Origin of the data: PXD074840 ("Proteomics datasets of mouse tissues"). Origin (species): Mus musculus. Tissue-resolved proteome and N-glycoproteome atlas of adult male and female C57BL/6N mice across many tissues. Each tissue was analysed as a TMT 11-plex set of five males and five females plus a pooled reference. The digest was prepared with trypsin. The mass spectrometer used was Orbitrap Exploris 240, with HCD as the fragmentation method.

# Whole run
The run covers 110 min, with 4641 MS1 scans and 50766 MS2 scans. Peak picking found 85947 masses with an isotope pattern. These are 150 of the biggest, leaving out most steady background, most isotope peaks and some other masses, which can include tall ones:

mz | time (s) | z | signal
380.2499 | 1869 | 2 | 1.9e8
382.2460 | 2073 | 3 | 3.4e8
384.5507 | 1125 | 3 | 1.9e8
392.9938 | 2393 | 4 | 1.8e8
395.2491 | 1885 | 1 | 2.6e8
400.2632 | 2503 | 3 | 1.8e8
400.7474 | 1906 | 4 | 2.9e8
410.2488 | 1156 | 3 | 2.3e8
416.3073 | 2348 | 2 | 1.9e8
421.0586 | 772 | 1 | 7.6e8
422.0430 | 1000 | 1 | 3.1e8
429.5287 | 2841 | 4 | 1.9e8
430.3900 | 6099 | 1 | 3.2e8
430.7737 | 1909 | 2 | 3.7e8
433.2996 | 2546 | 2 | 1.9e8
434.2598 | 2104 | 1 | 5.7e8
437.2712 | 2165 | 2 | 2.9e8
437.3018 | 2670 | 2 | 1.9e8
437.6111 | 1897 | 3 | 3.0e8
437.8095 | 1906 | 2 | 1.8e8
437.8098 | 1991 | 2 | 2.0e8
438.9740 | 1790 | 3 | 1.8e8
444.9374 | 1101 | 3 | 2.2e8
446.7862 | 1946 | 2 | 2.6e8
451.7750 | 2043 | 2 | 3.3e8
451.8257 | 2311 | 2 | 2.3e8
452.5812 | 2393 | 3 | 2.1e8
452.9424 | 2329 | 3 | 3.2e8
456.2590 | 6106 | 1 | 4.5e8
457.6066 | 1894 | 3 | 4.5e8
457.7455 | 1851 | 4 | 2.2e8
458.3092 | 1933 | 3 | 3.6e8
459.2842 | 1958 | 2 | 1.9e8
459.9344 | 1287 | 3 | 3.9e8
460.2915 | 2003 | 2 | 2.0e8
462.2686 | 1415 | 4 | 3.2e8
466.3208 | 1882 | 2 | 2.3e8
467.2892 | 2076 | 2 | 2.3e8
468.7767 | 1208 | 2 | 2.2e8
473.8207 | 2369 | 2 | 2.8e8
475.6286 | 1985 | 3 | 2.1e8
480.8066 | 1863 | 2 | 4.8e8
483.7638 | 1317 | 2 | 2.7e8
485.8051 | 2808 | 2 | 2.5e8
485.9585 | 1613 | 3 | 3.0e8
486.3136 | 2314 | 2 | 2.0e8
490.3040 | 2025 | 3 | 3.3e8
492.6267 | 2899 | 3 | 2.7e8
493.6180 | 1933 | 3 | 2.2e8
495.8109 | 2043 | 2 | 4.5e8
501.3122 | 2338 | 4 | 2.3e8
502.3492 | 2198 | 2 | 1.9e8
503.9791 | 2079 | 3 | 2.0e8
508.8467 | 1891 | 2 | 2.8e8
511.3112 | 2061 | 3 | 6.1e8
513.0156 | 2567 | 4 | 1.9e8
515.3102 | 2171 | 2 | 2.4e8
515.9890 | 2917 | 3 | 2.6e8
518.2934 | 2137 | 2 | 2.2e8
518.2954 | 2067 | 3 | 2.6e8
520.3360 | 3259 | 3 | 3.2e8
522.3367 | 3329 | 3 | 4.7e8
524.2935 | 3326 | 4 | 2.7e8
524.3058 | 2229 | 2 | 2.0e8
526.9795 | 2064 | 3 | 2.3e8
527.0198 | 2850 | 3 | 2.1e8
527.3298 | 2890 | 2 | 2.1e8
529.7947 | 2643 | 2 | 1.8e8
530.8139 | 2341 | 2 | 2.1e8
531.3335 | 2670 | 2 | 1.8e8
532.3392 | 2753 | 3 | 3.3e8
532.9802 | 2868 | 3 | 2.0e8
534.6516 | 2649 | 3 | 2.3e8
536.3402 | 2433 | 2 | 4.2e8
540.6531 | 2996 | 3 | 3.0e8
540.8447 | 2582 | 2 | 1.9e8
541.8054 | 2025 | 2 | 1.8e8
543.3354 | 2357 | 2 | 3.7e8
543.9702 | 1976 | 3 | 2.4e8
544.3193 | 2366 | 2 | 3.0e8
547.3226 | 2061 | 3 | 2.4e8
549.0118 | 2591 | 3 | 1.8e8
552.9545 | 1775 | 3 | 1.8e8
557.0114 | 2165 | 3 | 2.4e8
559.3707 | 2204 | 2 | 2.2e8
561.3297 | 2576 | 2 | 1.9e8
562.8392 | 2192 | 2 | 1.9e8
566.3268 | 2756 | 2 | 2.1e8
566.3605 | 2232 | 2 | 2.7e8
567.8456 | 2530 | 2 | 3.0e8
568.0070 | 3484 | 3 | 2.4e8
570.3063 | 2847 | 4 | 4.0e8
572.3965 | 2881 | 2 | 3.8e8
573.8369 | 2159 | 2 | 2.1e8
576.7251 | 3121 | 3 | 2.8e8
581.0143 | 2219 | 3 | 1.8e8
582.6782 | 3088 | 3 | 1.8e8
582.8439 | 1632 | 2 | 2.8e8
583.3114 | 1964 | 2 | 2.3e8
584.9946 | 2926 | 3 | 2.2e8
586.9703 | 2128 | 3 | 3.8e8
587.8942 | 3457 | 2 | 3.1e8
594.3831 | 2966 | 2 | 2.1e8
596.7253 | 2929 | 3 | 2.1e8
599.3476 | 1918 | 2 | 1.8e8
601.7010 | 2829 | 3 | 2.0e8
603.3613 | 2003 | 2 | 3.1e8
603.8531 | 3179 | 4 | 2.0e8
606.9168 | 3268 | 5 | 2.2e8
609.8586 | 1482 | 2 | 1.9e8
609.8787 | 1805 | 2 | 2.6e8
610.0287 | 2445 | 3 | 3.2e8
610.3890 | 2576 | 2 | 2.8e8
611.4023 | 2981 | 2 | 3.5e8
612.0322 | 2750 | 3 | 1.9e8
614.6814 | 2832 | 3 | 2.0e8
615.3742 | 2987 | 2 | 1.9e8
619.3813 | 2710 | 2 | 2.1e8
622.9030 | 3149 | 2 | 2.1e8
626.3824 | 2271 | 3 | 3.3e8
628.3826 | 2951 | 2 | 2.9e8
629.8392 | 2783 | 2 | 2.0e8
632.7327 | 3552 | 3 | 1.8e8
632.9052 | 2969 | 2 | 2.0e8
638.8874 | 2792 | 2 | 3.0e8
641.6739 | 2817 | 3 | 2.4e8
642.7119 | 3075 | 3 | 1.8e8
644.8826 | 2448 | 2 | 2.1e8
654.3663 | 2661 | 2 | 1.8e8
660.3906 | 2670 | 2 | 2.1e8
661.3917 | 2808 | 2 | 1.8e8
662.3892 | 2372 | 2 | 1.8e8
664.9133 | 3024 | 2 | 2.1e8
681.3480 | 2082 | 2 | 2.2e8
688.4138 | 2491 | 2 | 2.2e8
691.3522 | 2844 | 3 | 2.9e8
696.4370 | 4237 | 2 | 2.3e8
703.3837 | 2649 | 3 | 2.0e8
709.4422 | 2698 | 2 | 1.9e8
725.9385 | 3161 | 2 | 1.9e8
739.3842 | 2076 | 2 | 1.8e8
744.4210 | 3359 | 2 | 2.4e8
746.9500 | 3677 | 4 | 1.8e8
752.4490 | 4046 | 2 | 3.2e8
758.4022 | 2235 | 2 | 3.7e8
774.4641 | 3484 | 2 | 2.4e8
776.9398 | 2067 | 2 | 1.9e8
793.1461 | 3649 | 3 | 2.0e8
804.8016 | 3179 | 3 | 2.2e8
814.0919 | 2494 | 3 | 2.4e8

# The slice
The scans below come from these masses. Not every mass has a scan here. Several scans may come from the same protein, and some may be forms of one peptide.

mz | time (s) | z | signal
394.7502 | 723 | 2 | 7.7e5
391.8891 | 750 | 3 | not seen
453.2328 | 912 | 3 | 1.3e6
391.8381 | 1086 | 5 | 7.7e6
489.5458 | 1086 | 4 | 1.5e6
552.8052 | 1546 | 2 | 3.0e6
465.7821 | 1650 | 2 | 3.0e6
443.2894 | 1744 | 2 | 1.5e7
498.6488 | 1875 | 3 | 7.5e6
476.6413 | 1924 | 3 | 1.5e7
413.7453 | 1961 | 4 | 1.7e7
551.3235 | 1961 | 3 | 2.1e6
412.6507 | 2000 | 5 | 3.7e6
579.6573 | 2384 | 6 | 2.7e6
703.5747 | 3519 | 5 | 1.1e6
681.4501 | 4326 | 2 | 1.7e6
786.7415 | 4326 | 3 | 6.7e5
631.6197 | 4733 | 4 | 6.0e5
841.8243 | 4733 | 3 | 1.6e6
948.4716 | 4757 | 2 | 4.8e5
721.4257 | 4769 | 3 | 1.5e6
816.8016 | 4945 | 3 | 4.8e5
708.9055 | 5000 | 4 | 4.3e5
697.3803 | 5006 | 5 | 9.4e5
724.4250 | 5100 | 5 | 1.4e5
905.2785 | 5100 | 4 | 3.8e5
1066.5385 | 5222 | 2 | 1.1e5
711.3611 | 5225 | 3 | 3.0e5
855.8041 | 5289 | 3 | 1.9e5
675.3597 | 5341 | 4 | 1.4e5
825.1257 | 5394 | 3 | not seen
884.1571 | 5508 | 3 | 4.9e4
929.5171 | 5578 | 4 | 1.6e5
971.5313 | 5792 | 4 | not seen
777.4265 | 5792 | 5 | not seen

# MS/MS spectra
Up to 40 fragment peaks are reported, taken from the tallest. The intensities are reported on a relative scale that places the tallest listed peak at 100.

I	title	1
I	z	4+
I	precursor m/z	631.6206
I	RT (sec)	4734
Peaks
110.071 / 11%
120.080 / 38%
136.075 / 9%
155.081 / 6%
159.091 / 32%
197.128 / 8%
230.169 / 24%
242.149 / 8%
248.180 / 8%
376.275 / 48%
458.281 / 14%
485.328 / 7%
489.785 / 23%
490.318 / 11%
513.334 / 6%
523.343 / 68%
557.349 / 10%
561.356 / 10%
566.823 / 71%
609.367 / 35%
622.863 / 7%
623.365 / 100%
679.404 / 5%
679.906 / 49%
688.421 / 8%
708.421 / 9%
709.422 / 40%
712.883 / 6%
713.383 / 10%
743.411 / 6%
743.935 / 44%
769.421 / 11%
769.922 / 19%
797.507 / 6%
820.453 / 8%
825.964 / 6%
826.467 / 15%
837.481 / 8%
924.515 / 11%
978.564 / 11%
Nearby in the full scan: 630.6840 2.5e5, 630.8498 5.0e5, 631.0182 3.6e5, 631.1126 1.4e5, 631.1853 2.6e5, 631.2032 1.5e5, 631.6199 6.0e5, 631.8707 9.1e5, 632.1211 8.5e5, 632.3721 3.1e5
Putative peptide: [+229.1629]-DK[+229.1629]FEPGILQLSQWFK[+229.1629], firm
From: Prostaglandin reductase 2 (Ptgr2, Q8VDQ1)
Peak annotations:
mz,ion
376.275,y1 +K[+229.1629]
523.343,y2 +F
709.422,y3 +W
837.481,y4 +Q
924.515,y5 +S
978.564,b4
489.785,b4²⁺
566.823,b6²⁺ +PG
623.365,b7²⁺ +I
679.906,b8²⁺ +L
743.935,b9²⁺ +Q
820.453,y4-NH3
155.081,internal PG
242.149,internal LQ
120.080,imm F
159.091,imm W
230.169,tag ion

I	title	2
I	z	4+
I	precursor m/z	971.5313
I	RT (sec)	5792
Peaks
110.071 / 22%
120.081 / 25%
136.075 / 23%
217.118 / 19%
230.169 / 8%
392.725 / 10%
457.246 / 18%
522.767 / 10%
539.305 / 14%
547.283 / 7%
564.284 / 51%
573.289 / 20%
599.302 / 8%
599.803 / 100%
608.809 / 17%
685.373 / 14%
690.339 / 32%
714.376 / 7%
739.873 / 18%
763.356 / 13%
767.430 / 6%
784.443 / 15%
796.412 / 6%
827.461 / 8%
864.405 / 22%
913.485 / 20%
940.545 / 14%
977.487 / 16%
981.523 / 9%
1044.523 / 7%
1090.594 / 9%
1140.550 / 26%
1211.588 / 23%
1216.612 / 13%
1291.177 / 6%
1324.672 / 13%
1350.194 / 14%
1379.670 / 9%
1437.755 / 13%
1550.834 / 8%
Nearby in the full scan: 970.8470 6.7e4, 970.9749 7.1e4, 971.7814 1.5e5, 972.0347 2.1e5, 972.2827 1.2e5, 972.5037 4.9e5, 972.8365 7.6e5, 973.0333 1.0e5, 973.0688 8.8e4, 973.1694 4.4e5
Putative peptide: [+229.1629]-HAFEIIHLLTGENPLQVLVNAIINSGPREDSTR, tentative
From: Small ribosomal subunit protein uS7 (Rps5, P97461), if the peptide is right
Peak annotations:
mz,ion
714.376,b4
827.461,b5 +I
940.545,b6 +I
539.305,b7²⁺ +H
110.071,imm H
120.081,imm F
230.169,tag ion

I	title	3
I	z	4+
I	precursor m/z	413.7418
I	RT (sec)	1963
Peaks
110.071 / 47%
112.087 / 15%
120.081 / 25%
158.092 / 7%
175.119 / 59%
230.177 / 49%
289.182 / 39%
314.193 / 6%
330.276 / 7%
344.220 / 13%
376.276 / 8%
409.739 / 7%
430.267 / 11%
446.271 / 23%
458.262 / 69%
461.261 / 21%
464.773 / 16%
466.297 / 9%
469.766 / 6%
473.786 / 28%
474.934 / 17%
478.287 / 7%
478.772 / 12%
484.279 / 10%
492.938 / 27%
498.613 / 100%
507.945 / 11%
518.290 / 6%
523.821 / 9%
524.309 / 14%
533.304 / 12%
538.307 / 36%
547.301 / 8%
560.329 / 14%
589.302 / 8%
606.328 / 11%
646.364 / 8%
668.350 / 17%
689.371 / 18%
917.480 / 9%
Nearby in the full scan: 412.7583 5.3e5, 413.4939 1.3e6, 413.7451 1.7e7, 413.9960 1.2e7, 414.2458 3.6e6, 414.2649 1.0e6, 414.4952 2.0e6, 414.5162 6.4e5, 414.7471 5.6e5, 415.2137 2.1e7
Putative peptide: [+229.1629]-GGNMK[+229.1629]EVFRR, firm
From: Creatine kinase M-type (Ckm, P07310)
Peak annotations:
mz,ion
175.119,y1 +R
478.287,y3 +FR
289.182,y4²⁺ +V
344.220,b2 +[+229.1629]-GG
458.262,b3 +N
589.302,b4 +M
473.786,b5²⁺ +K[+229.1629]
538.307,b6²⁺ +E
158.092,y1-NH3
314.193,y2-NH3
461.261,y3-NH3
560.329,y4-NH3
689.371,y5-NH3
523.821,y6-NH3²⁺
646.364,y8-NH3²⁺
464.773,b5-H2O²⁺
430.267,a3
112.087,imm R-NH3
120.081,imm F

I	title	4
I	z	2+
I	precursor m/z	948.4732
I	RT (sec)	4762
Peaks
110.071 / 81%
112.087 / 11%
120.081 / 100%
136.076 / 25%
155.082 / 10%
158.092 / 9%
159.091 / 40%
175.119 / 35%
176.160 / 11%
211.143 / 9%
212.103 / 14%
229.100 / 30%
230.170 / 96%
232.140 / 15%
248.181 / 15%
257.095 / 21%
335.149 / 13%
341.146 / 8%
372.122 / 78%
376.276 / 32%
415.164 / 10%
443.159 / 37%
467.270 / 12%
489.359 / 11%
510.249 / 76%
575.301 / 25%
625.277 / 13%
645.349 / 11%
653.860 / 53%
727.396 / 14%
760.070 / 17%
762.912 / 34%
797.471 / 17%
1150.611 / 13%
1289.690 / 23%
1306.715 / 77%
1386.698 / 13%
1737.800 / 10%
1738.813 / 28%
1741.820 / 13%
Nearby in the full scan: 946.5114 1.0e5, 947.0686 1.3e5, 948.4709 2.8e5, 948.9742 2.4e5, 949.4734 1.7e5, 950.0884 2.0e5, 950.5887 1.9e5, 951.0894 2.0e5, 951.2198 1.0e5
Putative peptide: no reliable match

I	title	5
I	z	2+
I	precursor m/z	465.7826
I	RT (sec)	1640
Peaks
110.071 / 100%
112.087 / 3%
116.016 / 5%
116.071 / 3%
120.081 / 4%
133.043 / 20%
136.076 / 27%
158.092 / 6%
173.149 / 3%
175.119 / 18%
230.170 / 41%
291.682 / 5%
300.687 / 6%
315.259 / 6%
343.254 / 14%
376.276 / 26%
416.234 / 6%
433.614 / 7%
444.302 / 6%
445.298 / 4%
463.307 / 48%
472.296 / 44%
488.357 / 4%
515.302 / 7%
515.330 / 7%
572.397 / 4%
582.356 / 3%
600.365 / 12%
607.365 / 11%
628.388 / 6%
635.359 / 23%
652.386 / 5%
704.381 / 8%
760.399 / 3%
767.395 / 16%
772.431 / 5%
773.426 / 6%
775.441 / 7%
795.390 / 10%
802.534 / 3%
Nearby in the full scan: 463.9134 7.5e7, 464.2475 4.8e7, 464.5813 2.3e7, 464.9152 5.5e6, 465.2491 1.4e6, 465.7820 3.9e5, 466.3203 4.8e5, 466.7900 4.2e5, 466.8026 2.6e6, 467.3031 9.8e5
Putative peptide: [+229.1629]-ADVIAGR, good
From: Phytanoyl-CoA hydroxylase-interacting protein-like (Phyhipl, Q8BGT8)
Peak annotations:
mz,ion
175.119,y1 +R
515.330,y5
416.234,b2 +[+229.1629]-AD
515.302,b3 +V
628.388,b4 +I
158.092,y1-NH3
112.087,imm R-NH3
230.170,tag ion

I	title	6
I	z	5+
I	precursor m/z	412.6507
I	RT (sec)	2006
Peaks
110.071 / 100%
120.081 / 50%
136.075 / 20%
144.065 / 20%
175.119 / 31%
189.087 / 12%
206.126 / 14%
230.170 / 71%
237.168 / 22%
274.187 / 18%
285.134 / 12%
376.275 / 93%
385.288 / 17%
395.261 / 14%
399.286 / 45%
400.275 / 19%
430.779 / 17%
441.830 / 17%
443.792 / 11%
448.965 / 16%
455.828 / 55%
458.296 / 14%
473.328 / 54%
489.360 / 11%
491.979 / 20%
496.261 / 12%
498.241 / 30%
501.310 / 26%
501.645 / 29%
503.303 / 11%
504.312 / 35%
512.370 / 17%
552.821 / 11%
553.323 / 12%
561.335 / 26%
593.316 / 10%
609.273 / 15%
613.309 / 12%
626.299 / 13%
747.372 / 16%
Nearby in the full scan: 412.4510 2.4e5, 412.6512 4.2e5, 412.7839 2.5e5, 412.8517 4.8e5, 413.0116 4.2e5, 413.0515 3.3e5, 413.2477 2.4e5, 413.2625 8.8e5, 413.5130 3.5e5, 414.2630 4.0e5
Putative peptide: [+229.1629]-IK[+229.1629]EGEK[+229.1629]EFHVR, firm
From: Platelet-activating factor acetylhydrolase 2, cytoplasmic (Pafah2, Q8VDG7)
Peak annotations:
mz,ion
175.119,y1 +R
274.187,y2 +V
206.126,y3²⁺ +H
443.792,b4²⁺
458.296,b6³⁺ +EK[+229.1629]
501.310,b7³⁺ +E
110.071,imm H
120.081,imm F
230.170,tag ion
501.645,b7³⁺ isotope

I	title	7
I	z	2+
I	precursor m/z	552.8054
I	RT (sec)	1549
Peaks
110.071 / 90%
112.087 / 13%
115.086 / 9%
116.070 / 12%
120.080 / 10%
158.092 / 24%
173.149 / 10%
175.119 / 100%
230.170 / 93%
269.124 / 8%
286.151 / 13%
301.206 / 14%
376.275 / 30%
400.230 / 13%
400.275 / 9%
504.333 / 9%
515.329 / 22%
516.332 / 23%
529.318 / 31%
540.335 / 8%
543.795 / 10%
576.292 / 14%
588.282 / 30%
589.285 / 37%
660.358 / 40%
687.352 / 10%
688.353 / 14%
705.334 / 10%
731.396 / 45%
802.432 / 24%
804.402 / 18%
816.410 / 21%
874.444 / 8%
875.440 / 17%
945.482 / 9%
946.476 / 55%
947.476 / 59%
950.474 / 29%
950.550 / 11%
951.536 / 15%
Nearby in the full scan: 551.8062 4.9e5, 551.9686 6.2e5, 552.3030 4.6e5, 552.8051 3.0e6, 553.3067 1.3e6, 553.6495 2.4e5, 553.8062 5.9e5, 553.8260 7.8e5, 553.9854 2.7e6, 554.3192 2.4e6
Putative peptide: [+229.1629]-AVEMAAQR, firm
From: Glycerol-3-phosphate phosphatase (Pgp, Q8CHP8)
Peak annotations:
mz,ion
175.119,y1 +R
576.292,y5
705.334,y6 +E
804.402,y7 +V
301.206,b1 +[+229.1629]-A
400.275,b2 +V
529.318,b3 +E
660.358,b4 +M
731.396,b5 +A
802.432,b6 +A
158.092,y1-NH3
286.151,y2-NH3
543.795,precursor-H2O²⁺
112.087,imm R-NH3
230.170,tag ion

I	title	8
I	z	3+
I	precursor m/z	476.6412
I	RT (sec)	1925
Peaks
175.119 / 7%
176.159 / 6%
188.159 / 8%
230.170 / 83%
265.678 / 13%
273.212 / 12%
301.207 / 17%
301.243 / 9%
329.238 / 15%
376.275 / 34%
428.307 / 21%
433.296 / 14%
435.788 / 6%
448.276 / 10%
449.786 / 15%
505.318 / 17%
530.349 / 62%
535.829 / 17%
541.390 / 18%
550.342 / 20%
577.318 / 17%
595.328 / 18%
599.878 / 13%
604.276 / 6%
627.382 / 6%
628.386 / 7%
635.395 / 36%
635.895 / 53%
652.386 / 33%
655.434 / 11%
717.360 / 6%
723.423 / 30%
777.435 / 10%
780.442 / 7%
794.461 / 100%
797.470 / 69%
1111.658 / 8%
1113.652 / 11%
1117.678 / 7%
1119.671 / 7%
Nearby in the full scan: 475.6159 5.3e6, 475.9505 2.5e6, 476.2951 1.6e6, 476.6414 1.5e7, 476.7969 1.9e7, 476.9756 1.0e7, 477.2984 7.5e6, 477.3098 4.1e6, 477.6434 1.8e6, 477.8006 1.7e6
Putative peptide: [+229.1629]-VVLNSRPGK[+229.1629], firm
From: Prostaglandin reductase 2 (Ptgr2, Q8VDQ1)
Peak annotations:
mz,ion
376.275,y1 +K[+229.1629]
433.296,y2 +G
530.349,y3 +P
265.678,y3²⁺
550.342,y8²⁺
329.238,b1 +[+229.1629]-V
428.307,b2 +V
541.390,b3 +L
655.434,b4 +N
449.786,b6²⁺ +SR
301.243,a1
230.170,tag ion

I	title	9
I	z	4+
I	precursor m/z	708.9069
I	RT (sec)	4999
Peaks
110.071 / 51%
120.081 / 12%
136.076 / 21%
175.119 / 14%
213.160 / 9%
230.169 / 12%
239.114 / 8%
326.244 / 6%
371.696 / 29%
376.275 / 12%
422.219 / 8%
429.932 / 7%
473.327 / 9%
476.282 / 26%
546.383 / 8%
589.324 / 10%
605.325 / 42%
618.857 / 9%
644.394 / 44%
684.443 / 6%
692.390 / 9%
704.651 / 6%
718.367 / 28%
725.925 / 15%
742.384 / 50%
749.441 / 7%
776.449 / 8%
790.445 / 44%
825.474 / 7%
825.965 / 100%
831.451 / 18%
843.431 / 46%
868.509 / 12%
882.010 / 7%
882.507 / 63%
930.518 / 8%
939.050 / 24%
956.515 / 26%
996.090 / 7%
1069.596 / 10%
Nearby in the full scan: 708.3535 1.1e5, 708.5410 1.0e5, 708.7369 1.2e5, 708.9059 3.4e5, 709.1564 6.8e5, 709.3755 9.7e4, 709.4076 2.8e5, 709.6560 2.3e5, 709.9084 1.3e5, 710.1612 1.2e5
Putative peptide: [+229.1629]-MVEEIVK[+229.1629]YEALLLTHETSIR, firm
From: Fibrinogen gamma chain (Fgg, Q8VCM7)
Peak annotations:
mz,ion
175.119,y1 +R
476.282,y4 +TSI
605.325,y5 +E
742.384,y6 +H
371.696,y6²⁺
843.431,y7 +T
422.219,y7²⁺
956.515,y8 +L
1069.596,y9 +L
589.324,b3 +[+229.1629]-MVE
718.367,b4 +E
831.451,b5 +I
930.518,b6 +V
644.394,b7²⁺ +K[+229.1629]
725.925,b8²⁺ +Y
790.445,b9²⁺ +E
825.965,b10²⁺ +A
882.507,b11²⁺ +L
939.050,b12²⁺ +L
618.857,y11-NH3²⁺
704.651,precursor-NH3⁴⁺
213.160,internal IV
239.114,internal TH
749.441,internal VK[+229.1629]YE
110.071,imm H
136.076,imm Y
230.169,tag ion

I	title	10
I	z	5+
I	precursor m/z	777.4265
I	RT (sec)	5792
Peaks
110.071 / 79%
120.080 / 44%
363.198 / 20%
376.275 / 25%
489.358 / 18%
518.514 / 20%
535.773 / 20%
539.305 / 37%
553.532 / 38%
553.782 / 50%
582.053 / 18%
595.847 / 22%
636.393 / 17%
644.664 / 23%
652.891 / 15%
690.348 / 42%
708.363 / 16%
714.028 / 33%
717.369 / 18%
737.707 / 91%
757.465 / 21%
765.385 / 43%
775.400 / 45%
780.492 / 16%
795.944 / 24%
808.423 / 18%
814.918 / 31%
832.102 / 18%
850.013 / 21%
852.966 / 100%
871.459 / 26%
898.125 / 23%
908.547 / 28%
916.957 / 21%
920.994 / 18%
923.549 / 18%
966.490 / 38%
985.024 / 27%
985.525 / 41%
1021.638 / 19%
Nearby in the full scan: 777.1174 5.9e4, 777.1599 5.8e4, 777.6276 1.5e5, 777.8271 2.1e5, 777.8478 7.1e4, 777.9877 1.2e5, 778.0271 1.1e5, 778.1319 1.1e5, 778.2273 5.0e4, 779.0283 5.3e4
Putative peptide: [+229.1629]-HAFEIIHLLTGENPLQVLVNAIINSGPREDSTR, good
From: Small ribosomal subunit protein uS7 (Rps5, P97461)
Peak annotations:
mz,ion
363.198,y3 +STR
708.363,y13²⁺
765.385,y14²⁺ +N
814.918,y15²⁺ +V
871.459,y16²⁺ +L
920.994,y17²⁺ +V
985.024,y18²⁺ +Q
539.305,b7²⁺
595.847,b8²⁺ +L
795.944,b12²⁺
852.966,b13²⁺ +N
110.071,imm H
120.080,imm F
985.525,y18²⁺ isotope

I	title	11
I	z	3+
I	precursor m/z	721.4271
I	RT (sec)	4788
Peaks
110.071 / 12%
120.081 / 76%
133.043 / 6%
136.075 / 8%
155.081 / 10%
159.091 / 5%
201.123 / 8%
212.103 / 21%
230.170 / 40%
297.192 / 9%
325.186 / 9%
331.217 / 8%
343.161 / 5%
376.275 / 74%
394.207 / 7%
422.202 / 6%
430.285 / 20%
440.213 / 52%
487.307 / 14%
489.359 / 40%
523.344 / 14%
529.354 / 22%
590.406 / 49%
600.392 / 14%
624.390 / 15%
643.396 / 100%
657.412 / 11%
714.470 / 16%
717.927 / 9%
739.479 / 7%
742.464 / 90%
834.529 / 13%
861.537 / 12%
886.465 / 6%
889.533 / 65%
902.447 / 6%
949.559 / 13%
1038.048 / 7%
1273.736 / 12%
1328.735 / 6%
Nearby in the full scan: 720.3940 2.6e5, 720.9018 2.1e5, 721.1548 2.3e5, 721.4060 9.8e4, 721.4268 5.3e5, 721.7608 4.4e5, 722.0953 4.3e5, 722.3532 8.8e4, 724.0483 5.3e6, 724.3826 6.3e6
Putative peptide: [+229.1629]-TVVNVFPGGLDLMTLK[+229.1629], firm
From: Platelet-activating factor acetylhydrolase 2, cytoplasmic (Pafah2, Q8VDG7)
Peak annotations:
mz,ion
376.275,y1 +K[+229.1629]
489.359,y2 +L
590.406,y3 +T
834.529,y5 +LM
949.559,y6 +D
1273.736,y10
331.217,b1 +[+229.1629]-T
430.285,b2 +V
529.354,b3 +V
643.396,b4 +N
742.464,b5 +V
889.533,b6 +F
1328.735,b11
714.470,a5
861.537,a6
155.081,internal PG
212.103,internal PGG
325.186,internal PGGL
343.161,internal GGLD
440.213,internal PGGLD
120.081,imm F
230.170,tag ion

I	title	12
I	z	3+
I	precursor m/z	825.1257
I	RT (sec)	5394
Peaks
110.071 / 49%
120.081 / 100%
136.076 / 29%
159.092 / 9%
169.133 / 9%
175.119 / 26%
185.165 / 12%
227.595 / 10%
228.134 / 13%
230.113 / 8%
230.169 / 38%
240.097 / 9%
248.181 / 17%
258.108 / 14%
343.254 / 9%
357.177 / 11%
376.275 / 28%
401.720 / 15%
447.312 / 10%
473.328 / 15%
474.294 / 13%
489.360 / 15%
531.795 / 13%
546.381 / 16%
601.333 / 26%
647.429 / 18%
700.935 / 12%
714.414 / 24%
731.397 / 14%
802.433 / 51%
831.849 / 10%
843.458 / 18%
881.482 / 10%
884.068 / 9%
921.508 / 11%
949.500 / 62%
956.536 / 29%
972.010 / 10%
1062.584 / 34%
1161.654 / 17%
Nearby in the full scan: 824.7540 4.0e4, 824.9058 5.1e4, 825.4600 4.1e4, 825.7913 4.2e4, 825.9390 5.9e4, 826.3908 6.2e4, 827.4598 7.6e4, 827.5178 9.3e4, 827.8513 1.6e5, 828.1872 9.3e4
Putative peptide: [+229.1629]-IMQEAFLVQEVIELPVTER, firm
From: TBC1 domain family member 10A (Tbc1d10a, P58802)
Peak annotations:
mz,ion
175.119,y1 +R
601.333,y5
714.414,y6 +L
843.458,y7 +E
956.536,y8 +I
343.254,b1 +[+229.1629]-I
474.294,b2 +M
731.397,b4 +QE
802.433,b5 +A
949.500,b6 +F
1062.584,b7 +L
1161.654,b8 +V
921.508,a6
228.134,internal VQ
230.113,internal QE-CO
240.097,internal QE-H2O
258.108,internal QE
357.177,internal VQE
120.081,imm F
230.169,tag ion

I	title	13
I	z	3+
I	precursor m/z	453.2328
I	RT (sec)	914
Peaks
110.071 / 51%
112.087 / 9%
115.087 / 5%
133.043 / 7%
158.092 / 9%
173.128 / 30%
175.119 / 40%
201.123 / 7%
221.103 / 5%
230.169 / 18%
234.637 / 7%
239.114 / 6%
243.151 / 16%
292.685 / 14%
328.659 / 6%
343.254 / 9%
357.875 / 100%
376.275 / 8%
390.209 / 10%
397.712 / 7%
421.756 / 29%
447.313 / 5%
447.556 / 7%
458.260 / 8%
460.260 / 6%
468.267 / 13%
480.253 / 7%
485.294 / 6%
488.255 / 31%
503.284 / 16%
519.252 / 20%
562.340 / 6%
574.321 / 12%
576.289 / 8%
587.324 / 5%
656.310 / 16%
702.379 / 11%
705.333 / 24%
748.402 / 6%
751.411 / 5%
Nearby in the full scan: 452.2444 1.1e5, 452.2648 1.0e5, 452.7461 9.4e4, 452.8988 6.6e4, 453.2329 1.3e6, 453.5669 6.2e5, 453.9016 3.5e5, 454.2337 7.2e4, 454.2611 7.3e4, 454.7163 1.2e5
Putative peptide: [+229.1629]-IC[+57.0215]AQHEQSR, firm
From: Platelet-activating factor acetylhydrolase 2, cytoplasmic (Pafah2, Q8VDG7)
Peak annotations:
mz,ion
175.119,y1 +R
390.209,y3 +QS
519.252,y4 +E
656.310,y5 +H
328.659,y5²⁺
343.254,b1 +[+229.1629]-I
503.284,b2 +C[+57.0215]
574.321,b3 +A
702.379,b4 +Q
158.092,y1-NH3
447.556,precursor-NH3³⁺
110.071,imm H
112.087,imm R-NH3
133.043,imm C(cam)
230.169,tag ion

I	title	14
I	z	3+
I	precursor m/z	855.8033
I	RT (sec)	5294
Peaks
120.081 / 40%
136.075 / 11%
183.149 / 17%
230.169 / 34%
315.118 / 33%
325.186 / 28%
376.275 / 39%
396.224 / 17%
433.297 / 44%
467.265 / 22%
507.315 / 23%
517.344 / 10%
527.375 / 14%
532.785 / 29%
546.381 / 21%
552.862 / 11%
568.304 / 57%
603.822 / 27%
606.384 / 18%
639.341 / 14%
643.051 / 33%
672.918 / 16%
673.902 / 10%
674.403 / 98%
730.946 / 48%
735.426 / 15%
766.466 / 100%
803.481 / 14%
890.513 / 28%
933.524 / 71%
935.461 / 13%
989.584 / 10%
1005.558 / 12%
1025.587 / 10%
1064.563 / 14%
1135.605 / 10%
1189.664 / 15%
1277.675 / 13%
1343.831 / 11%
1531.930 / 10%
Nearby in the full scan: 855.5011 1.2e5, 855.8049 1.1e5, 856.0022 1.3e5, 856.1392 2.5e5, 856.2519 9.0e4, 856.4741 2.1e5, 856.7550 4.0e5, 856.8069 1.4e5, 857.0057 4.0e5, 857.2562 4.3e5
Putative peptide: [+229.1629]-ALIYGGEMAAAVAEVSEQLGK[+229.1629], firm
From: Long-chain fatty acid transport protein 1 (Slc27a1, Q60714)
Peak annotations:
mz,ion
376.275,y1 +K[+229.1629]
433.297,y2 +G
546.381,y3 +L
803.481,y5 +EQ
890.513,y6 +S
989.584,y7 +V
1189.664,y9 +AE
527.375,b3 +[+229.1629]-ALI
933.524,b7
1064.563,b8 +M
1135.605,b9 +A
1277.675,b11 +AA
136.075,imm Y
230.169,tag ion

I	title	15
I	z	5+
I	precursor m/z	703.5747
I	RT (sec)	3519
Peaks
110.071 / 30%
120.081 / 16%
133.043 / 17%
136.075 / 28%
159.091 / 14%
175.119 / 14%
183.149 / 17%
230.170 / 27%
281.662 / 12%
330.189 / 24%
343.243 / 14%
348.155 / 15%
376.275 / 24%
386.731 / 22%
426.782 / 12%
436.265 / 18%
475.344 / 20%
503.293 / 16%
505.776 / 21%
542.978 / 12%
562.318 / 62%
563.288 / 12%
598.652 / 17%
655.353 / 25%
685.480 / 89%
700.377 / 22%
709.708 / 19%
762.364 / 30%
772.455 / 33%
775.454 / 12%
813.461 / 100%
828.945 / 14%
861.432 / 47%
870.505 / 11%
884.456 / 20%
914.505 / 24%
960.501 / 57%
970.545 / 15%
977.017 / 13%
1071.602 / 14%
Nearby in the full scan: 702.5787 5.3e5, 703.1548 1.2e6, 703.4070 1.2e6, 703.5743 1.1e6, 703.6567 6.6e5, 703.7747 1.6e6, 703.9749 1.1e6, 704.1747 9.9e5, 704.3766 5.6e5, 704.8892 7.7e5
Putative peptide: [+229.1629]-K[+229.1629]AGHPFMWNEHLGYVLTC[+57.0215]PSNLGTGLR, good
From: Creatine kinase M-type (Ckm, P07310)
Peak annotations:
mz,ion
175.119,y1 +R
503.293,y5
914.505,y9
426.782,b4²⁺
828.945,b10²⁺
598.652,b11³⁺ +H
655.353,b13³⁺ +LG
709.708,b14³⁺ +Y
110.071,imm H
120.081,imm F
133.043,imm C(cam)
136.075,imm Y
159.091,imm W
230.170,tag ion

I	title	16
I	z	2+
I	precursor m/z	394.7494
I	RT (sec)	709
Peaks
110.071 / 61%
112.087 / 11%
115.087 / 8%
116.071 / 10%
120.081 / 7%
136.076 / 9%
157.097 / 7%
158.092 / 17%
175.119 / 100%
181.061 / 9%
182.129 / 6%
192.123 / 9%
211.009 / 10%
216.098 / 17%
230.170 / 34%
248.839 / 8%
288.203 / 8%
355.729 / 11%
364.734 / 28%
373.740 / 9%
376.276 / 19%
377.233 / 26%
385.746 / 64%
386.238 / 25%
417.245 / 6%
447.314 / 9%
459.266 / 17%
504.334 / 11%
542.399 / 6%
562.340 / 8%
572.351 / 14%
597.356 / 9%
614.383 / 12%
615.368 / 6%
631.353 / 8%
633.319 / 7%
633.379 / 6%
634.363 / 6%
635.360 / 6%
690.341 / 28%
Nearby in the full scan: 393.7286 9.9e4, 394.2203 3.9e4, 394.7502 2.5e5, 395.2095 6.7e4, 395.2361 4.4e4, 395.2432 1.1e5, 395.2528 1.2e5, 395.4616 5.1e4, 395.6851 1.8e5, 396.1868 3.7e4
Putative peptide: unidentified

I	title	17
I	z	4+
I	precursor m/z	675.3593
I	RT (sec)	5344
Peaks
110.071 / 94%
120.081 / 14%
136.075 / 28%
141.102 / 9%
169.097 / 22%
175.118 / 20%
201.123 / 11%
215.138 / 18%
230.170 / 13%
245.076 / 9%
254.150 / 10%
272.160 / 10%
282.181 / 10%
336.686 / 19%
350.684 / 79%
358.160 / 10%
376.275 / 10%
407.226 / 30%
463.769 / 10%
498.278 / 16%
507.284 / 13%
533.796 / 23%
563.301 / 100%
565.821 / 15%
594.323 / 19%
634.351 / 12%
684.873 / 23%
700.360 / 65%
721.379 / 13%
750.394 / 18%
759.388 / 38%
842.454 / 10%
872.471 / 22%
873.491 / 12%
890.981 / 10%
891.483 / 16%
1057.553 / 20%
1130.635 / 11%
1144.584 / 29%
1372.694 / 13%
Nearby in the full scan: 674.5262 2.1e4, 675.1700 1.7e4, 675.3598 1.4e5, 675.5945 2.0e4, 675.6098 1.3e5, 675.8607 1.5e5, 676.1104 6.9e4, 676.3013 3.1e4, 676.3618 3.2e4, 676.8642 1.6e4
Putative peptide: [+229.1629]-AFDHILSAIEDISGQIGHNYLR, firm
From: Sodium/hydrogen exchanger 3 (Slc9a3, G3X939)
Peak annotations:
mz,ion
175.118,y1 +R
759.388,y6
872.471,y7 +I
1057.553,y9 +GQ
1144.584,y10 +S
1372.694,y12 +DI
563.301,b3 +[+229.1629]-AFD
700.360,b4 +H
350.684,b4²⁺
407.226,b5²⁺ +I
463.769,b6²⁺ +L
507.284,b7²⁺ +S
721.379,b11²⁺
498.278,b7-H2O²⁺
533.796,b8-H2O²⁺
201.123,internal LS
245.076,internal ED
254.150,internal LSA-H2O
272.160,internal LSA
358.160,internal IED
110.071,imm H
120.081,imm F
136.075,imm Y
230.170,tag ion

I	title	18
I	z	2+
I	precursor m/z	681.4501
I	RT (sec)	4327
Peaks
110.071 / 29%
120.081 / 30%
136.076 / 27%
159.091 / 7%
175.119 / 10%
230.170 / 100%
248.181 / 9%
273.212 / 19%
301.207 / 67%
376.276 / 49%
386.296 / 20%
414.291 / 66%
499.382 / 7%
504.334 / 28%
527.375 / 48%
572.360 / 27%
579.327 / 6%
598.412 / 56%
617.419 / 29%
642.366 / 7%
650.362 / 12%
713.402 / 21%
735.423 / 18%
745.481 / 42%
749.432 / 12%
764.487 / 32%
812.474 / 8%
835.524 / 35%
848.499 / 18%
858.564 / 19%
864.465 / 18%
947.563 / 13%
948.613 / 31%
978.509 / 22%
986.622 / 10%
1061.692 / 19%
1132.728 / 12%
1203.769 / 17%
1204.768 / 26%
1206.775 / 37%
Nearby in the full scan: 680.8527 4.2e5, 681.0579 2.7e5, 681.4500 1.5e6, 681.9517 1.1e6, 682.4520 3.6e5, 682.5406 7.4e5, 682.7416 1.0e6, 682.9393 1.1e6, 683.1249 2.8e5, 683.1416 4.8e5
Putative peptide: [+229.1629]-AILAFLQK[+229.1629], firm
From: Platelet-activating factor acetylhydrolase 2, cytoplasmic (Pafah2, Q8VDG7)
Peak annotations:
mz,ion
376.276,y1 +K[+229.1629]
504.334,y2 +Q
617.419,y3 +L
764.487,y4 +F
835.524,y5 +A
948.613,y6 +L
1061.692,y7 +I
301.207,b1 +[+229.1629]-A
414.291,b2 +I
527.375,b3 +L
598.412,b4 +A
745.481,b5 +F
858.564,b6 +L
986.622,b7 +Q
273.212,a1
386.296,a2
499.382,a3
120.081,imm F
230.170,tag ion

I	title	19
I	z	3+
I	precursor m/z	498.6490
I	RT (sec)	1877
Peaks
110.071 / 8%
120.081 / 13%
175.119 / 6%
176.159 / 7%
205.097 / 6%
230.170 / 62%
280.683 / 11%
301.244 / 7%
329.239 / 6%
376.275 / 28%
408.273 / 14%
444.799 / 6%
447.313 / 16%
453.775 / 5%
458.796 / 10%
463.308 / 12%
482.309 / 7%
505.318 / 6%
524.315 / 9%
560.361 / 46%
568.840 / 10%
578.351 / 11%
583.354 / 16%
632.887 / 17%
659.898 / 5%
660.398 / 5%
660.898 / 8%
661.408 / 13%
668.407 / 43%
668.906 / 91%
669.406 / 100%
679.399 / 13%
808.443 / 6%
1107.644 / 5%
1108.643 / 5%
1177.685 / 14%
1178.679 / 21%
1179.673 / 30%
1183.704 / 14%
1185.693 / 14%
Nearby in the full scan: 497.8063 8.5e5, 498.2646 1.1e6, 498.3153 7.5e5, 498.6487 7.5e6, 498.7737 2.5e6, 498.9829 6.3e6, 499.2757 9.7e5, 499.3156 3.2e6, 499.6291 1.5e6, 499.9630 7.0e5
Putative peptide: [+229.1629]-VK[+229.1629]ETMAK[+229.1629], firm
From: Prostaglandin reductase 2 (Ptgr2, Q8VDQ1)
Peak annotations:
mz,ion
376.275,y1 +K[+229.1629]
447.313,y2 +A
578.351,y3 +M
679.399,y4 +T
808.443,y5 +E
583.354,y6²⁺ +K[+229.1629]
329.239,b1 +[+229.1629]-V
408.273,b3²⁺ +K[+229.1629]E
458.796,b4²⁺ +T
524.315,b5²⁺ +M
301.244,a1
230.170,tag ion

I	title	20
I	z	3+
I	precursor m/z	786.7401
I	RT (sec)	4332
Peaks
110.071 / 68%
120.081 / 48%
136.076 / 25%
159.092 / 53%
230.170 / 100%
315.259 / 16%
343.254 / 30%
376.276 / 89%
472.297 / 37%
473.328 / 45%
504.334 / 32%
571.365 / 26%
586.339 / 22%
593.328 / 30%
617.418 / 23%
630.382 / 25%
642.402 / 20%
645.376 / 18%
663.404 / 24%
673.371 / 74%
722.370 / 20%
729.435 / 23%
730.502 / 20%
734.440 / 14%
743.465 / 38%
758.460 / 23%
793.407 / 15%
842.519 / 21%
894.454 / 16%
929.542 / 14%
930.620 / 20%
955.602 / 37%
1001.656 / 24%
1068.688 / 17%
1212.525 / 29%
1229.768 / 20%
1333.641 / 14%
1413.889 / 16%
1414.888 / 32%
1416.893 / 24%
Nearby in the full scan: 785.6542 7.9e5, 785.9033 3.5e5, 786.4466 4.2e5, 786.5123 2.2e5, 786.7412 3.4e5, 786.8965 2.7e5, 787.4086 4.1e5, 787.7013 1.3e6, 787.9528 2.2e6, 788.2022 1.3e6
Putative peptide: [+229.1629]-SSTTN[+0.9840]GFDDGIIWATWK[+229.1629], tentative
From: Fibrinogen gamma chain (Fgg, Q8VCM7), if the peptide is right
Peak annotations:
mz,ion
376.276,y1 +K[+229.1629]
663.404,y3 +TW
734.440,y4 +A
1212.525,b10
120.081,imm F
159.092,imm W
230.170,tag ion

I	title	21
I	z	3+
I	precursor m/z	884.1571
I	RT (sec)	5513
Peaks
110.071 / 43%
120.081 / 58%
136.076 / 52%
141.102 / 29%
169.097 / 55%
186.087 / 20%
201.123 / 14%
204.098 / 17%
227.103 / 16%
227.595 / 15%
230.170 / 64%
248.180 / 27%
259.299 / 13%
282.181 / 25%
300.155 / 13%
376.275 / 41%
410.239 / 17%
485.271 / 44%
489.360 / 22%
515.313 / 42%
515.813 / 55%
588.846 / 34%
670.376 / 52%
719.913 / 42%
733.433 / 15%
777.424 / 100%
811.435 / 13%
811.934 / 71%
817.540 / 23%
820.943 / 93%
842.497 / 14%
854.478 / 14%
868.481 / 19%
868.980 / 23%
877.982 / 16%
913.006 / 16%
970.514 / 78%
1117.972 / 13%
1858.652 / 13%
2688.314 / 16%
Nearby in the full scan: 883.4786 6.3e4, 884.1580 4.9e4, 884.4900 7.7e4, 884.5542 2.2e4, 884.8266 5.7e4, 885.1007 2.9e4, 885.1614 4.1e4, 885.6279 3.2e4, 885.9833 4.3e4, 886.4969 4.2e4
Putative peptide: [+229.1629]-K[+229.1629]MVPDFYVDSIADLLPALQG, firm
From: Glycerol-3-phosphate phosphatase (Pgp, Q8CHP8)
Peak annotations:
mz,ion
204.098,y2 +QG
485.271,y5 +PAL
817.540,b3 +[+229.1629]-K[+229.1629]MV
515.313,b5²⁺ +PD
588.846,b6²⁺ +F
670.376,b7²⁺ +Y
719.913,b8²⁺ +V
777.424,b9²⁺ +D
820.943,b10²⁺ +S
913.006,b12²⁺ +IA
970.514,b13²⁺ +D
186.087,y2-H2O
300.155,y3-NH3
811.934,b10-H2O²⁺
868.481,b11-H2O²⁺
141.102,internal PA-CO
169.097,internal PA
201.123,internal SI
282.181,internal LPA
410.239,internal PALQ
120.081,imm F
136.076,imm Y
230.170,tag ion
868.980,b11-H2O²⁺ isotope

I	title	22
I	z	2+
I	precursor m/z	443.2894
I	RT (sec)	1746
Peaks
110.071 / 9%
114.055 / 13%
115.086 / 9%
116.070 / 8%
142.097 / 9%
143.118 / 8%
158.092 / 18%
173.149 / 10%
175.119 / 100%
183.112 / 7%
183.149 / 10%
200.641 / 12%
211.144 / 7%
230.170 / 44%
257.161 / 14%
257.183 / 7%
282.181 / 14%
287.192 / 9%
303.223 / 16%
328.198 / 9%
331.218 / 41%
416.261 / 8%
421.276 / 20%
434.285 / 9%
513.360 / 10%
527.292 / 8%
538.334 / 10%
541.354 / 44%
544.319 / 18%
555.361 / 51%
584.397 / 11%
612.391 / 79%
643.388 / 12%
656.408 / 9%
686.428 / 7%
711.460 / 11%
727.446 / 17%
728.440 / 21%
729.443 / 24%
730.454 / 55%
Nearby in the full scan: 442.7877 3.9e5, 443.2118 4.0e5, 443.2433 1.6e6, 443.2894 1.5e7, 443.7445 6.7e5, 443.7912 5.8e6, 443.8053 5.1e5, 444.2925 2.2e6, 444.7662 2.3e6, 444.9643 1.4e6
Putative peptide: no confident match

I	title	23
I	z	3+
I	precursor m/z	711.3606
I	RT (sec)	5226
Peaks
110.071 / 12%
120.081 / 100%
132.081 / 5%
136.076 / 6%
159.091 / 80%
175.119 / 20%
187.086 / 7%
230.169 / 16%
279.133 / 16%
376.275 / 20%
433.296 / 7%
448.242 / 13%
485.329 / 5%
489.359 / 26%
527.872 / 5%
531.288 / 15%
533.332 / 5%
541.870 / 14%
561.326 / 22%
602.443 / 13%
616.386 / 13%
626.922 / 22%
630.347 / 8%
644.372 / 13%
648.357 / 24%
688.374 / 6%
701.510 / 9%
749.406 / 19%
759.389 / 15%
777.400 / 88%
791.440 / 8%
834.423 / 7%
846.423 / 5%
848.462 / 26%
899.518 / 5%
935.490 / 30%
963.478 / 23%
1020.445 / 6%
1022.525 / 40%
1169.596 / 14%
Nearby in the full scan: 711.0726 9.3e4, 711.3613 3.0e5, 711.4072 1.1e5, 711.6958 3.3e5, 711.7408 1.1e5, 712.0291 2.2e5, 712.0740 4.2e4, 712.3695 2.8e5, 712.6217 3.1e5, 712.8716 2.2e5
Putative peptide: [+229.1629]-SMLSEWFSSGFLNLER, firm
From: Malonyl-CoA decarboxylase, mitochondrial (Mlycd, Q99J39)
Peak annotations:
mz,ion
175.119,y1 +R
531.288,y4 +NLE
644.372,y5 +L
791.440,y6 +F
848.462,y7 +G
935.490,y8 +S
1022.525,y9 +S
1169.596,y10 +F
448.242,b2 +[+229.1629]-SM
561.326,b3 +L
648.357,b4 +S
777.400,b5 +E
963.478,b6 +W
630.347,b4-H2O
759.389,b5-H2O
533.332,a3
749.406,a5
120.081,imm F
159.091,imm W
230.169,tag ion

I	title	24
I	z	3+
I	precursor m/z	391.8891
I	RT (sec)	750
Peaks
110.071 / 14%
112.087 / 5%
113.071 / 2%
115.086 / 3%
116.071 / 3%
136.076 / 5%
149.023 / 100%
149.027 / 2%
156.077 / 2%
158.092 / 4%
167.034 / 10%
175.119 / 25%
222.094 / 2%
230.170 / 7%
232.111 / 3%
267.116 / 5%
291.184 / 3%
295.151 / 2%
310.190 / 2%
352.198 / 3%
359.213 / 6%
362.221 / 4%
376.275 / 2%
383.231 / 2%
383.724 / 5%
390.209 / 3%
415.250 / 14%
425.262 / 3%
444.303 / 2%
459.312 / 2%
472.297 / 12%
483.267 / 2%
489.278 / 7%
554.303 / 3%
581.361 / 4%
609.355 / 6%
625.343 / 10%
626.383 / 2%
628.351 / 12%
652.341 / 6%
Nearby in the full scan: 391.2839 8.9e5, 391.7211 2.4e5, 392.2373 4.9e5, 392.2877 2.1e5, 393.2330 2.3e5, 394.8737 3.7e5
Putative peptide: not identified

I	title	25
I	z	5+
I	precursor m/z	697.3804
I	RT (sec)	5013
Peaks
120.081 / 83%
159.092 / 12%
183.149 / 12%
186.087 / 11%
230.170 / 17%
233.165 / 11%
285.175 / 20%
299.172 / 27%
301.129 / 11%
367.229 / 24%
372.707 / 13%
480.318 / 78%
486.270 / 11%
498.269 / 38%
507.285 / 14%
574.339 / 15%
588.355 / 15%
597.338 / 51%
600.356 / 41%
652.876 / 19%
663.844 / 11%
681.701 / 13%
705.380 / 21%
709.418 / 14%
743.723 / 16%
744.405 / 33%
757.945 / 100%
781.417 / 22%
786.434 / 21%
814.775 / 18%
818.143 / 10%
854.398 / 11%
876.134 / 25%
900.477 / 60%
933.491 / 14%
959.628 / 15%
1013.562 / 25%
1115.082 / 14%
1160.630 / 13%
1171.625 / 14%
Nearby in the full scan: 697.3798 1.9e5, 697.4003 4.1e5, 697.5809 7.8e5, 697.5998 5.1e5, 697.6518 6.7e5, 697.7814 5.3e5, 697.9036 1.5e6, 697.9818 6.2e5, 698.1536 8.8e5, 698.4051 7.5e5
Putative peptide: [+229.1629]-HMVFLGGAVLADIMK[+229.1629]DK[+229.1629]DNFWMTR, good
From: Actin-related protein 2 (Actr2, P61161)
Peak annotations:
mz,ion
854.398,y6
663.844,y8²⁺ +K[+229.1629]D
681.701,y12³⁺
1115.082,y14²⁺ +AD
743.723,y14³⁺
1171.625,y15²⁺ +L
781.417,y15³⁺
876.134,y19³⁺
367.229,b1 +[+229.1629]-H
498.269,b2 +M
597.338,b3 +V
299.172,b3²⁺
744.405,b4 +F
372.707,b4²⁺
486.270,b7²⁺ +LGG
186.087,internal GGA
120.081,imm F
159.092,imm W
230.170,tag ion
Probably mixed in: [+229.1629]-AEGLWNLFLPLETDPEK[+229.1629]K[+229.1629], charge 4, m/z 697.65; its peaks: b4 600.356, b5 786.434, b6 900.477, y4 959.628, b7 1013.562, b8 1160.630

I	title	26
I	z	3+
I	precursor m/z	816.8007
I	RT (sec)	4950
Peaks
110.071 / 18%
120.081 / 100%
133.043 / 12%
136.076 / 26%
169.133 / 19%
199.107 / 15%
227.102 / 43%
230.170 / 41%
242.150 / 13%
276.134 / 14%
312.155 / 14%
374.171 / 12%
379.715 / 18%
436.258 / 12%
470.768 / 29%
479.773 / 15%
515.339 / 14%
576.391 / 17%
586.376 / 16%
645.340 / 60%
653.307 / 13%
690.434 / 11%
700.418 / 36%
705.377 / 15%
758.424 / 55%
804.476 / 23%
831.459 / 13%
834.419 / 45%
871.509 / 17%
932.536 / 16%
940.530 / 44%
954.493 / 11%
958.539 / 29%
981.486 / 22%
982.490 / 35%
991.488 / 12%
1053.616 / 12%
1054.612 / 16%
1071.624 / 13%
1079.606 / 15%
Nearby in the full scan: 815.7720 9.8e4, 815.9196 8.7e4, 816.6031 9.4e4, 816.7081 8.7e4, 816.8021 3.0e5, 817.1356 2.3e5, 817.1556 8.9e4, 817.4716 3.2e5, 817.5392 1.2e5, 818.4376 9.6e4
Putative peptide: [+229.1629]-ASEQILSLVAQFQNNSK[+229.1629]L, firm
From: Malonyl-CoA decarboxylase, mitochondrial (Mlycd, Q99J39)
Peak annotations:
mz,ion
576.391,y3 +SK[+229.1629]L
690.434,y4 +N
804.476,y5 +N
932.536,y6 +Q
1079.606,y7 +F
645.340,b4
758.424,b5 +I
871.509,b6 +L
958.539,b7 +S
1071.624,b8 +L
940.530,b7-H2O
1053.616,b8-H2O
242.150,internal QI
276.134,internal QF
120.081,imm F
230.170,tag ion
1054.612,b8-H2O isotope
Probably mixed in: [+229.1629]-ATIANMC[+57.0215]PEYGATAAFFPVDEVSIAYLLQTGREEDK[+229.1629]VK[+229.1629], charge 6, m/z 816.26; its peaks: b3 515.339, b4 586.376, b5 700.418, b6 831.459, b7 991.488

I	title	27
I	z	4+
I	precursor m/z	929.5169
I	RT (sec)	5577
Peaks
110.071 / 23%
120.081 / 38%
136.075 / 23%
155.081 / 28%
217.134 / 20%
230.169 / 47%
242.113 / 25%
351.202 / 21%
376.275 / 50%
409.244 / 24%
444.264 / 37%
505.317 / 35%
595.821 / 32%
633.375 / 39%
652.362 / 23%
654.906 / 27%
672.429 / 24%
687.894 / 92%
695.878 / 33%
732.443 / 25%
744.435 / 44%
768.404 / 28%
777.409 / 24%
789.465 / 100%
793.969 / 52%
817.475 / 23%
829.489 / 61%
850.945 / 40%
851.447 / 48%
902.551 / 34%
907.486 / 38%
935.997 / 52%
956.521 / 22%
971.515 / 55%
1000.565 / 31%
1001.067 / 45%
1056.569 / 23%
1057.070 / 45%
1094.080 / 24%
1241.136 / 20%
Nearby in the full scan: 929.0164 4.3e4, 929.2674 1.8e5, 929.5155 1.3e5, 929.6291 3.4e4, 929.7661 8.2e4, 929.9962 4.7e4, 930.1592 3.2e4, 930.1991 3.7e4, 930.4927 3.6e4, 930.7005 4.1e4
Putative peptide: [+229.1629]-VDPQLVDGHLSYFLGAIGMPGLTSLIGVQEK[+229.1629] selected as M+2, firm
From: Prostaglandin reductase 2 (Ptgr2, Q8VDQ1)
Peak annotations:
mz,ion
376.275,y1 +K[+229.1629]
505.317,y2 +E
633.375,y3 +Q
732.443,y4 +V
789.465,y5 +G
902.551,y6 +I
444.264,b2 +[+229.1629]-VD
595.821,b9²⁺
652.362,b10²⁺ +L
695.878,b11²⁺ +S
777.409,b12²⁺ +Y
850.945,b13²⁺ +F
907.486,b14²⁺ +L
935.997,b15²⁺ +G
971.515,b16²⁺ +A
1056.569,b18²⁺ +IG
768.404,b12-H2O²⁺
155.081,internal PG
110.071,imm H
120.081,imm F
136.075,imm Y
230.169,tag ion
851.447,b13²⁺ isotope
1057.070,b18²⁺ isotope

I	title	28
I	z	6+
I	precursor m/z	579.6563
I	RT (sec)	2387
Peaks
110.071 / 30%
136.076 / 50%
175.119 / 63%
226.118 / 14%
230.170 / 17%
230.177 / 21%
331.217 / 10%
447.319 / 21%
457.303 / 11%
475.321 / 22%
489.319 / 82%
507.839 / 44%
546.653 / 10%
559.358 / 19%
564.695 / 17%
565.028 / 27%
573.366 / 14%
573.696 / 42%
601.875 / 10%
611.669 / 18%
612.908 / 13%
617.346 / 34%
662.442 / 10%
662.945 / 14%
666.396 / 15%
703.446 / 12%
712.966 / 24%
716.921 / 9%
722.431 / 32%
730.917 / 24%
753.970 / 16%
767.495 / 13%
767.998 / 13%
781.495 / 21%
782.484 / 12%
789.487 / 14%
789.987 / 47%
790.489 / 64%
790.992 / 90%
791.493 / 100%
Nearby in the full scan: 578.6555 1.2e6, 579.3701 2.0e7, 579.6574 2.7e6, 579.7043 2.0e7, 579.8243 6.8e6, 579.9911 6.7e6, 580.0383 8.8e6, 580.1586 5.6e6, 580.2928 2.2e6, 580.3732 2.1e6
Putative peptide: [+229.1629]-LNYK[+229.1629]PQEEYPDLSK[+229.1629]HNNHMAK[+229.1629], good
From: Creatine kinase M-type (Ckm, P07310)
Peak annotations:
mz,ion
447.319,y2 +AK[+229.1629]
546.653,y10³⁺
617.346,y12³⁺ +PD
457.303,b2 +[+229.1629]-LN
489.319,b4²⁺ +YK[+229.1629]
601.875,b6²⁺ +PQ
666.396,b7²⁺ +E
730.917,b8²⁺ +E
110.071,imm H
136.076,imm Y

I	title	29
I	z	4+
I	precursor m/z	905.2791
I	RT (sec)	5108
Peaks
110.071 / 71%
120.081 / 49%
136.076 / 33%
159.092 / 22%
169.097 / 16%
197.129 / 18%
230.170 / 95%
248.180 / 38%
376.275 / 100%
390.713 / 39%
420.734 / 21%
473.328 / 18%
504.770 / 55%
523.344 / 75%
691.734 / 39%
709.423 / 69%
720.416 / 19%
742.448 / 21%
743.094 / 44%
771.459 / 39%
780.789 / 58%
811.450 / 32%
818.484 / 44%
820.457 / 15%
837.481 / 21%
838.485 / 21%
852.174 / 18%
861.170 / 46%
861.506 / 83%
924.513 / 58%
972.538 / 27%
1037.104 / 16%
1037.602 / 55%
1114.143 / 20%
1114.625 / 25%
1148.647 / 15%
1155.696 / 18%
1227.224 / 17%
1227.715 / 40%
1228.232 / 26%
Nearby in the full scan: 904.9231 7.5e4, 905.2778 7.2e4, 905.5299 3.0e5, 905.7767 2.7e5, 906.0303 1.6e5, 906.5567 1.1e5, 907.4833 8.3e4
Against scan 1, this peptide measures about 1094.63 Da heavier. Shared peaks include scan 1's y1, y2, y3, y4 and y5. Shifted by that mass, divided by the ion's charge: that scan's b4²⁺ to 1037.104 (b11²⁺ here), b6²⁺ to 1114.143 (b13²⁺ here), b8²⁺ to 1227.224 (b15²⁺ here).
Putative peptide: [+229.1629]-FTVLNYK[+229.1629]DK[+229.1629]FEPGILQLSQWFK[+229.1629], firm
From: Prostaglandin reductase 2 (Ptgr2, Q8VDQ1)
Peak annotations:
mz,ion
376.275,y1 +K[+229.1629]
523.344,y2 +F
709.423,y3 +W
837.481,y4 +Q
924.513,y5 +S
1037.602,y6 +L
720.416,b8²⁺
1037.104,b11²⁺ +K[+229.1629]FE
691.734,b11³⁺
1114.143,b13²⁺ +PG
743.094,b13³⁺
780.789,b14³⁺ +I
1227.224,b15²⁺ +L
818.484,b15³⁺
861.170,b16³⁺ +Q
820.457,y4-NH3
120.081,imm F
136.076,imm Y
159.092,imm W
230.170,tag ion
838.485,y4 isotope
861.506,b16³⁺ isotope

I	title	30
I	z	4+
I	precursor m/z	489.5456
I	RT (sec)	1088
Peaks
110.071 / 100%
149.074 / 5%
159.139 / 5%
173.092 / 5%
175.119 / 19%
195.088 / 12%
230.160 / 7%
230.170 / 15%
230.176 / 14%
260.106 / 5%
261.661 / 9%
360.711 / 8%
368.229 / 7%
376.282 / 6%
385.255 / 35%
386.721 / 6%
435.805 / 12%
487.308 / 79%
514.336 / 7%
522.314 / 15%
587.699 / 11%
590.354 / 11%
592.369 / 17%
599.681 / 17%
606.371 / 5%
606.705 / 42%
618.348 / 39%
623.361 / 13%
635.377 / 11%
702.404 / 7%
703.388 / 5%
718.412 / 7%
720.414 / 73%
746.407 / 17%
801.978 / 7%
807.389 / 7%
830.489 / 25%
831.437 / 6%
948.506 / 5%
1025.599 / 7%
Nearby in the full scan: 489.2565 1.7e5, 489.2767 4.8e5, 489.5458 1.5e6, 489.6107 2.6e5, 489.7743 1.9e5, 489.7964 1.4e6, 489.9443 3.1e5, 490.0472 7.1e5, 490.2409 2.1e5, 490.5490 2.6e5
Putative peptide: HGGYK[+229.1629]PTDK[+229.1629]HK[+229.1629], good
From: Creatine kinase M-type (Ckm, P07310)
Peak annotations:
mz,ion
376.282,y1 +K[+229.1629]
435.805,y3²⁺ +K[+229.1629]H
592.369,y6²⁺ +PTD
514.336,y7³⁺ +K[+229.1629]
587.699,y9³⁺ +GY
606.705,y10³⁺ +G
195.088,b2 +HG
386.721,b5²⁺ +GYK[+229.1629]
635.377,internal GGYK[+229.1629]
110.071,imm H

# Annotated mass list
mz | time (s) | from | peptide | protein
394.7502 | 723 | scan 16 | unassigned | -
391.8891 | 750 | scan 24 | unassigned | -
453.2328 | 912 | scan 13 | [+229.1629]-IC[+57.0215]AQHEQSR | Pafah2
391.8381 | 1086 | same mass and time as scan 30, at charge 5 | HGGYK[+229.1629]PTDK[+229.1629]HK[+229.1629] | Ckm
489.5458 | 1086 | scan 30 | HGGYK[+229.1629]PTDK[+229.1629]HK[+229.1629] | Ckm
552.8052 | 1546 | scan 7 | [+229.1629]-AVEMAAQR | Pgp
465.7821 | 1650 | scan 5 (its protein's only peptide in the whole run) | [+229.1629]-ADVIAGR | Phyhipl (rests on one peptide)
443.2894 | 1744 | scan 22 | unassigned | -
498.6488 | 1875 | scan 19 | [+229.1629]-VK[+229.1629]ETMAK[+229.1629] | Ptgr2
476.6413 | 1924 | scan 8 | [+229.1629]-VVLNSRPGK[+229.1629] | Ptgr2
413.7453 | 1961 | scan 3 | [+229.1629]-GGNMK[+229.1629]EVFRR | Ckm
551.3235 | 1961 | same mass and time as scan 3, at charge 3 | [+229.1629]-GGNMK[+229.1629]EVFRR | Ckm
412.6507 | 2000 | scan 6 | [+229.1629]-IK[+229.1629]EGEK[+229.1629]EFHVR | Pafah2
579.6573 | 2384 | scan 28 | [+229.1629]-LNYK[+229.1629]PQEEYPDLSK[+229.1629]HNNHMAK[+229.1629] | Ckm
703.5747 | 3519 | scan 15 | [+229.1629]-K[+229.1629]AGHPFMWNEHLGYVLTC[+57.0215]PSNLGTGLR | Ckm
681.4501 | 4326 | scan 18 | [+229.1629]-AILAFLQK[+229.1629] | Pafah2
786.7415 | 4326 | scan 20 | [+229.1629]-SSTTN[+0.9840]GFDDGIIWATWK[+229.1629] (uncertain) | Fgg, if the peptide is right
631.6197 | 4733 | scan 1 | [+229.1629]-DK[+229.1629]FEPGILQLSQWFK[+229.1629] | Ptgr2
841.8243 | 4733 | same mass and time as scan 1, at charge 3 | [+229.1629]-DK[+229.1629]FEPGILQLSQWFK[+229.1629] | Ptgr2
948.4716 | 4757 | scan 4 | unassigned | -
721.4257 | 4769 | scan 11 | [+229.1629]-TVVNVFPGGLDLMTLK[+229.1629] | Pafah2
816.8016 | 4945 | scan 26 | [+229.1629]-ASEQILSLVAQFQNNSK[+229.1629]L | Mlycd
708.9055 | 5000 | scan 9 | [+229.1629]-MVEEIVK[+229.1629]YEALLLTHETSIR | Fgg
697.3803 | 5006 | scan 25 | [+229.1629]-HMVFLGGAVLADIMK[+229.1629]DK[+229.1629]DNFWMTR | Actr2
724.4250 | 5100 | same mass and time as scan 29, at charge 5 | [+229.1629]-FTVLNYK[+229.1629]DK[+229.1629]FEPGILQLSQWFK[+229.1629] | Ptgr2
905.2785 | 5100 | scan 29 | [+229.1629]-FTVLNYK[+229.1629]DK[+229.1629]FEPGILQLSQWFK[+229.1629] | Ptgr2
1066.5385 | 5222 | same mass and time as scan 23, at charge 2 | [+229.1629]-SMLSEWFSSGFLNLER | Mlycd
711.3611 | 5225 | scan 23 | [+229.1629]-SMLSEWFSSGFLNLER | Mlycd
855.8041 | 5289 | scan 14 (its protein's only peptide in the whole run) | [+229.1629]-ALIYGGEMAAAVAEVSEQLGK[+229.1629] | Slc27a1 (rests on one peptide)
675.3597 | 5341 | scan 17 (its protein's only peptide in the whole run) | [+229.1629]-AFDHILSAIEDISGQIGHNYLR | Slc9a3 (rests on one peptide)
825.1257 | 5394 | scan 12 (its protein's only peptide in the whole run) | [+229.1629]-IMQEAFLVQEVIELPVTER | Tbc1d10a (rests on one peptide)
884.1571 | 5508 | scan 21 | [+229.1629]-K[+229.1629]MVPDFYVDSIADLLPALQG | Pgp
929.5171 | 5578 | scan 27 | [+229.1629]-VDPQLVDGHLSYFLGAIGMPGLTSLIGVQEK[+229.1629] selected as M+2 | Ptgr2
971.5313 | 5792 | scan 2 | [+229.1629]-HAFEIIHLLTGENPLQVLVNAIINSGPREDSTR (uncertain) | Rps5, if the peptide is right
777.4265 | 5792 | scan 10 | [+229.1629]-HAFEIIHLLTGENPLQVLVNAIINSGPREDSTR | Rps5

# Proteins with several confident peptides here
- Scans 1, 8, 19, 27 and 29: 5 peptides of Prostaglandin reductase 2 (Ptgr2, Q8VDQ1). These scans cover residues 6-14, 117-147, 287-308 and 314-320 of its 351 residues.
- Scans 3, 15, 28 and 30: 4 peptides of Creatine kinase M-type (Ckm, P07310). These scans cover residues 12-32, 97-107, 243-252 and 266-292 of its 381 residues.
- Scans 6, 11, 13 and 18: 4 peptides of Platelet-activating factor acetylhydrolase 2, cytoplasmic (Pafah2, Q8VDG7). These scans cover residues 169-179, 205-220, 295-303 and 350-357 of its 390 residues.
- Scans 7 and 21: 2 peptides of Glycerol-3-phosphate phosphatase (Pgp, Q8CHP8). These scans cover residues 221-228 and 302-321 of its 321 residues.
- Scans 23 and 26: 2 peptides of Malonyl-CoA decarboxylase, mitochondrial (Mlycd, Q99J39). These scans cover residues 183-198 and 475-492 of its 492 residues.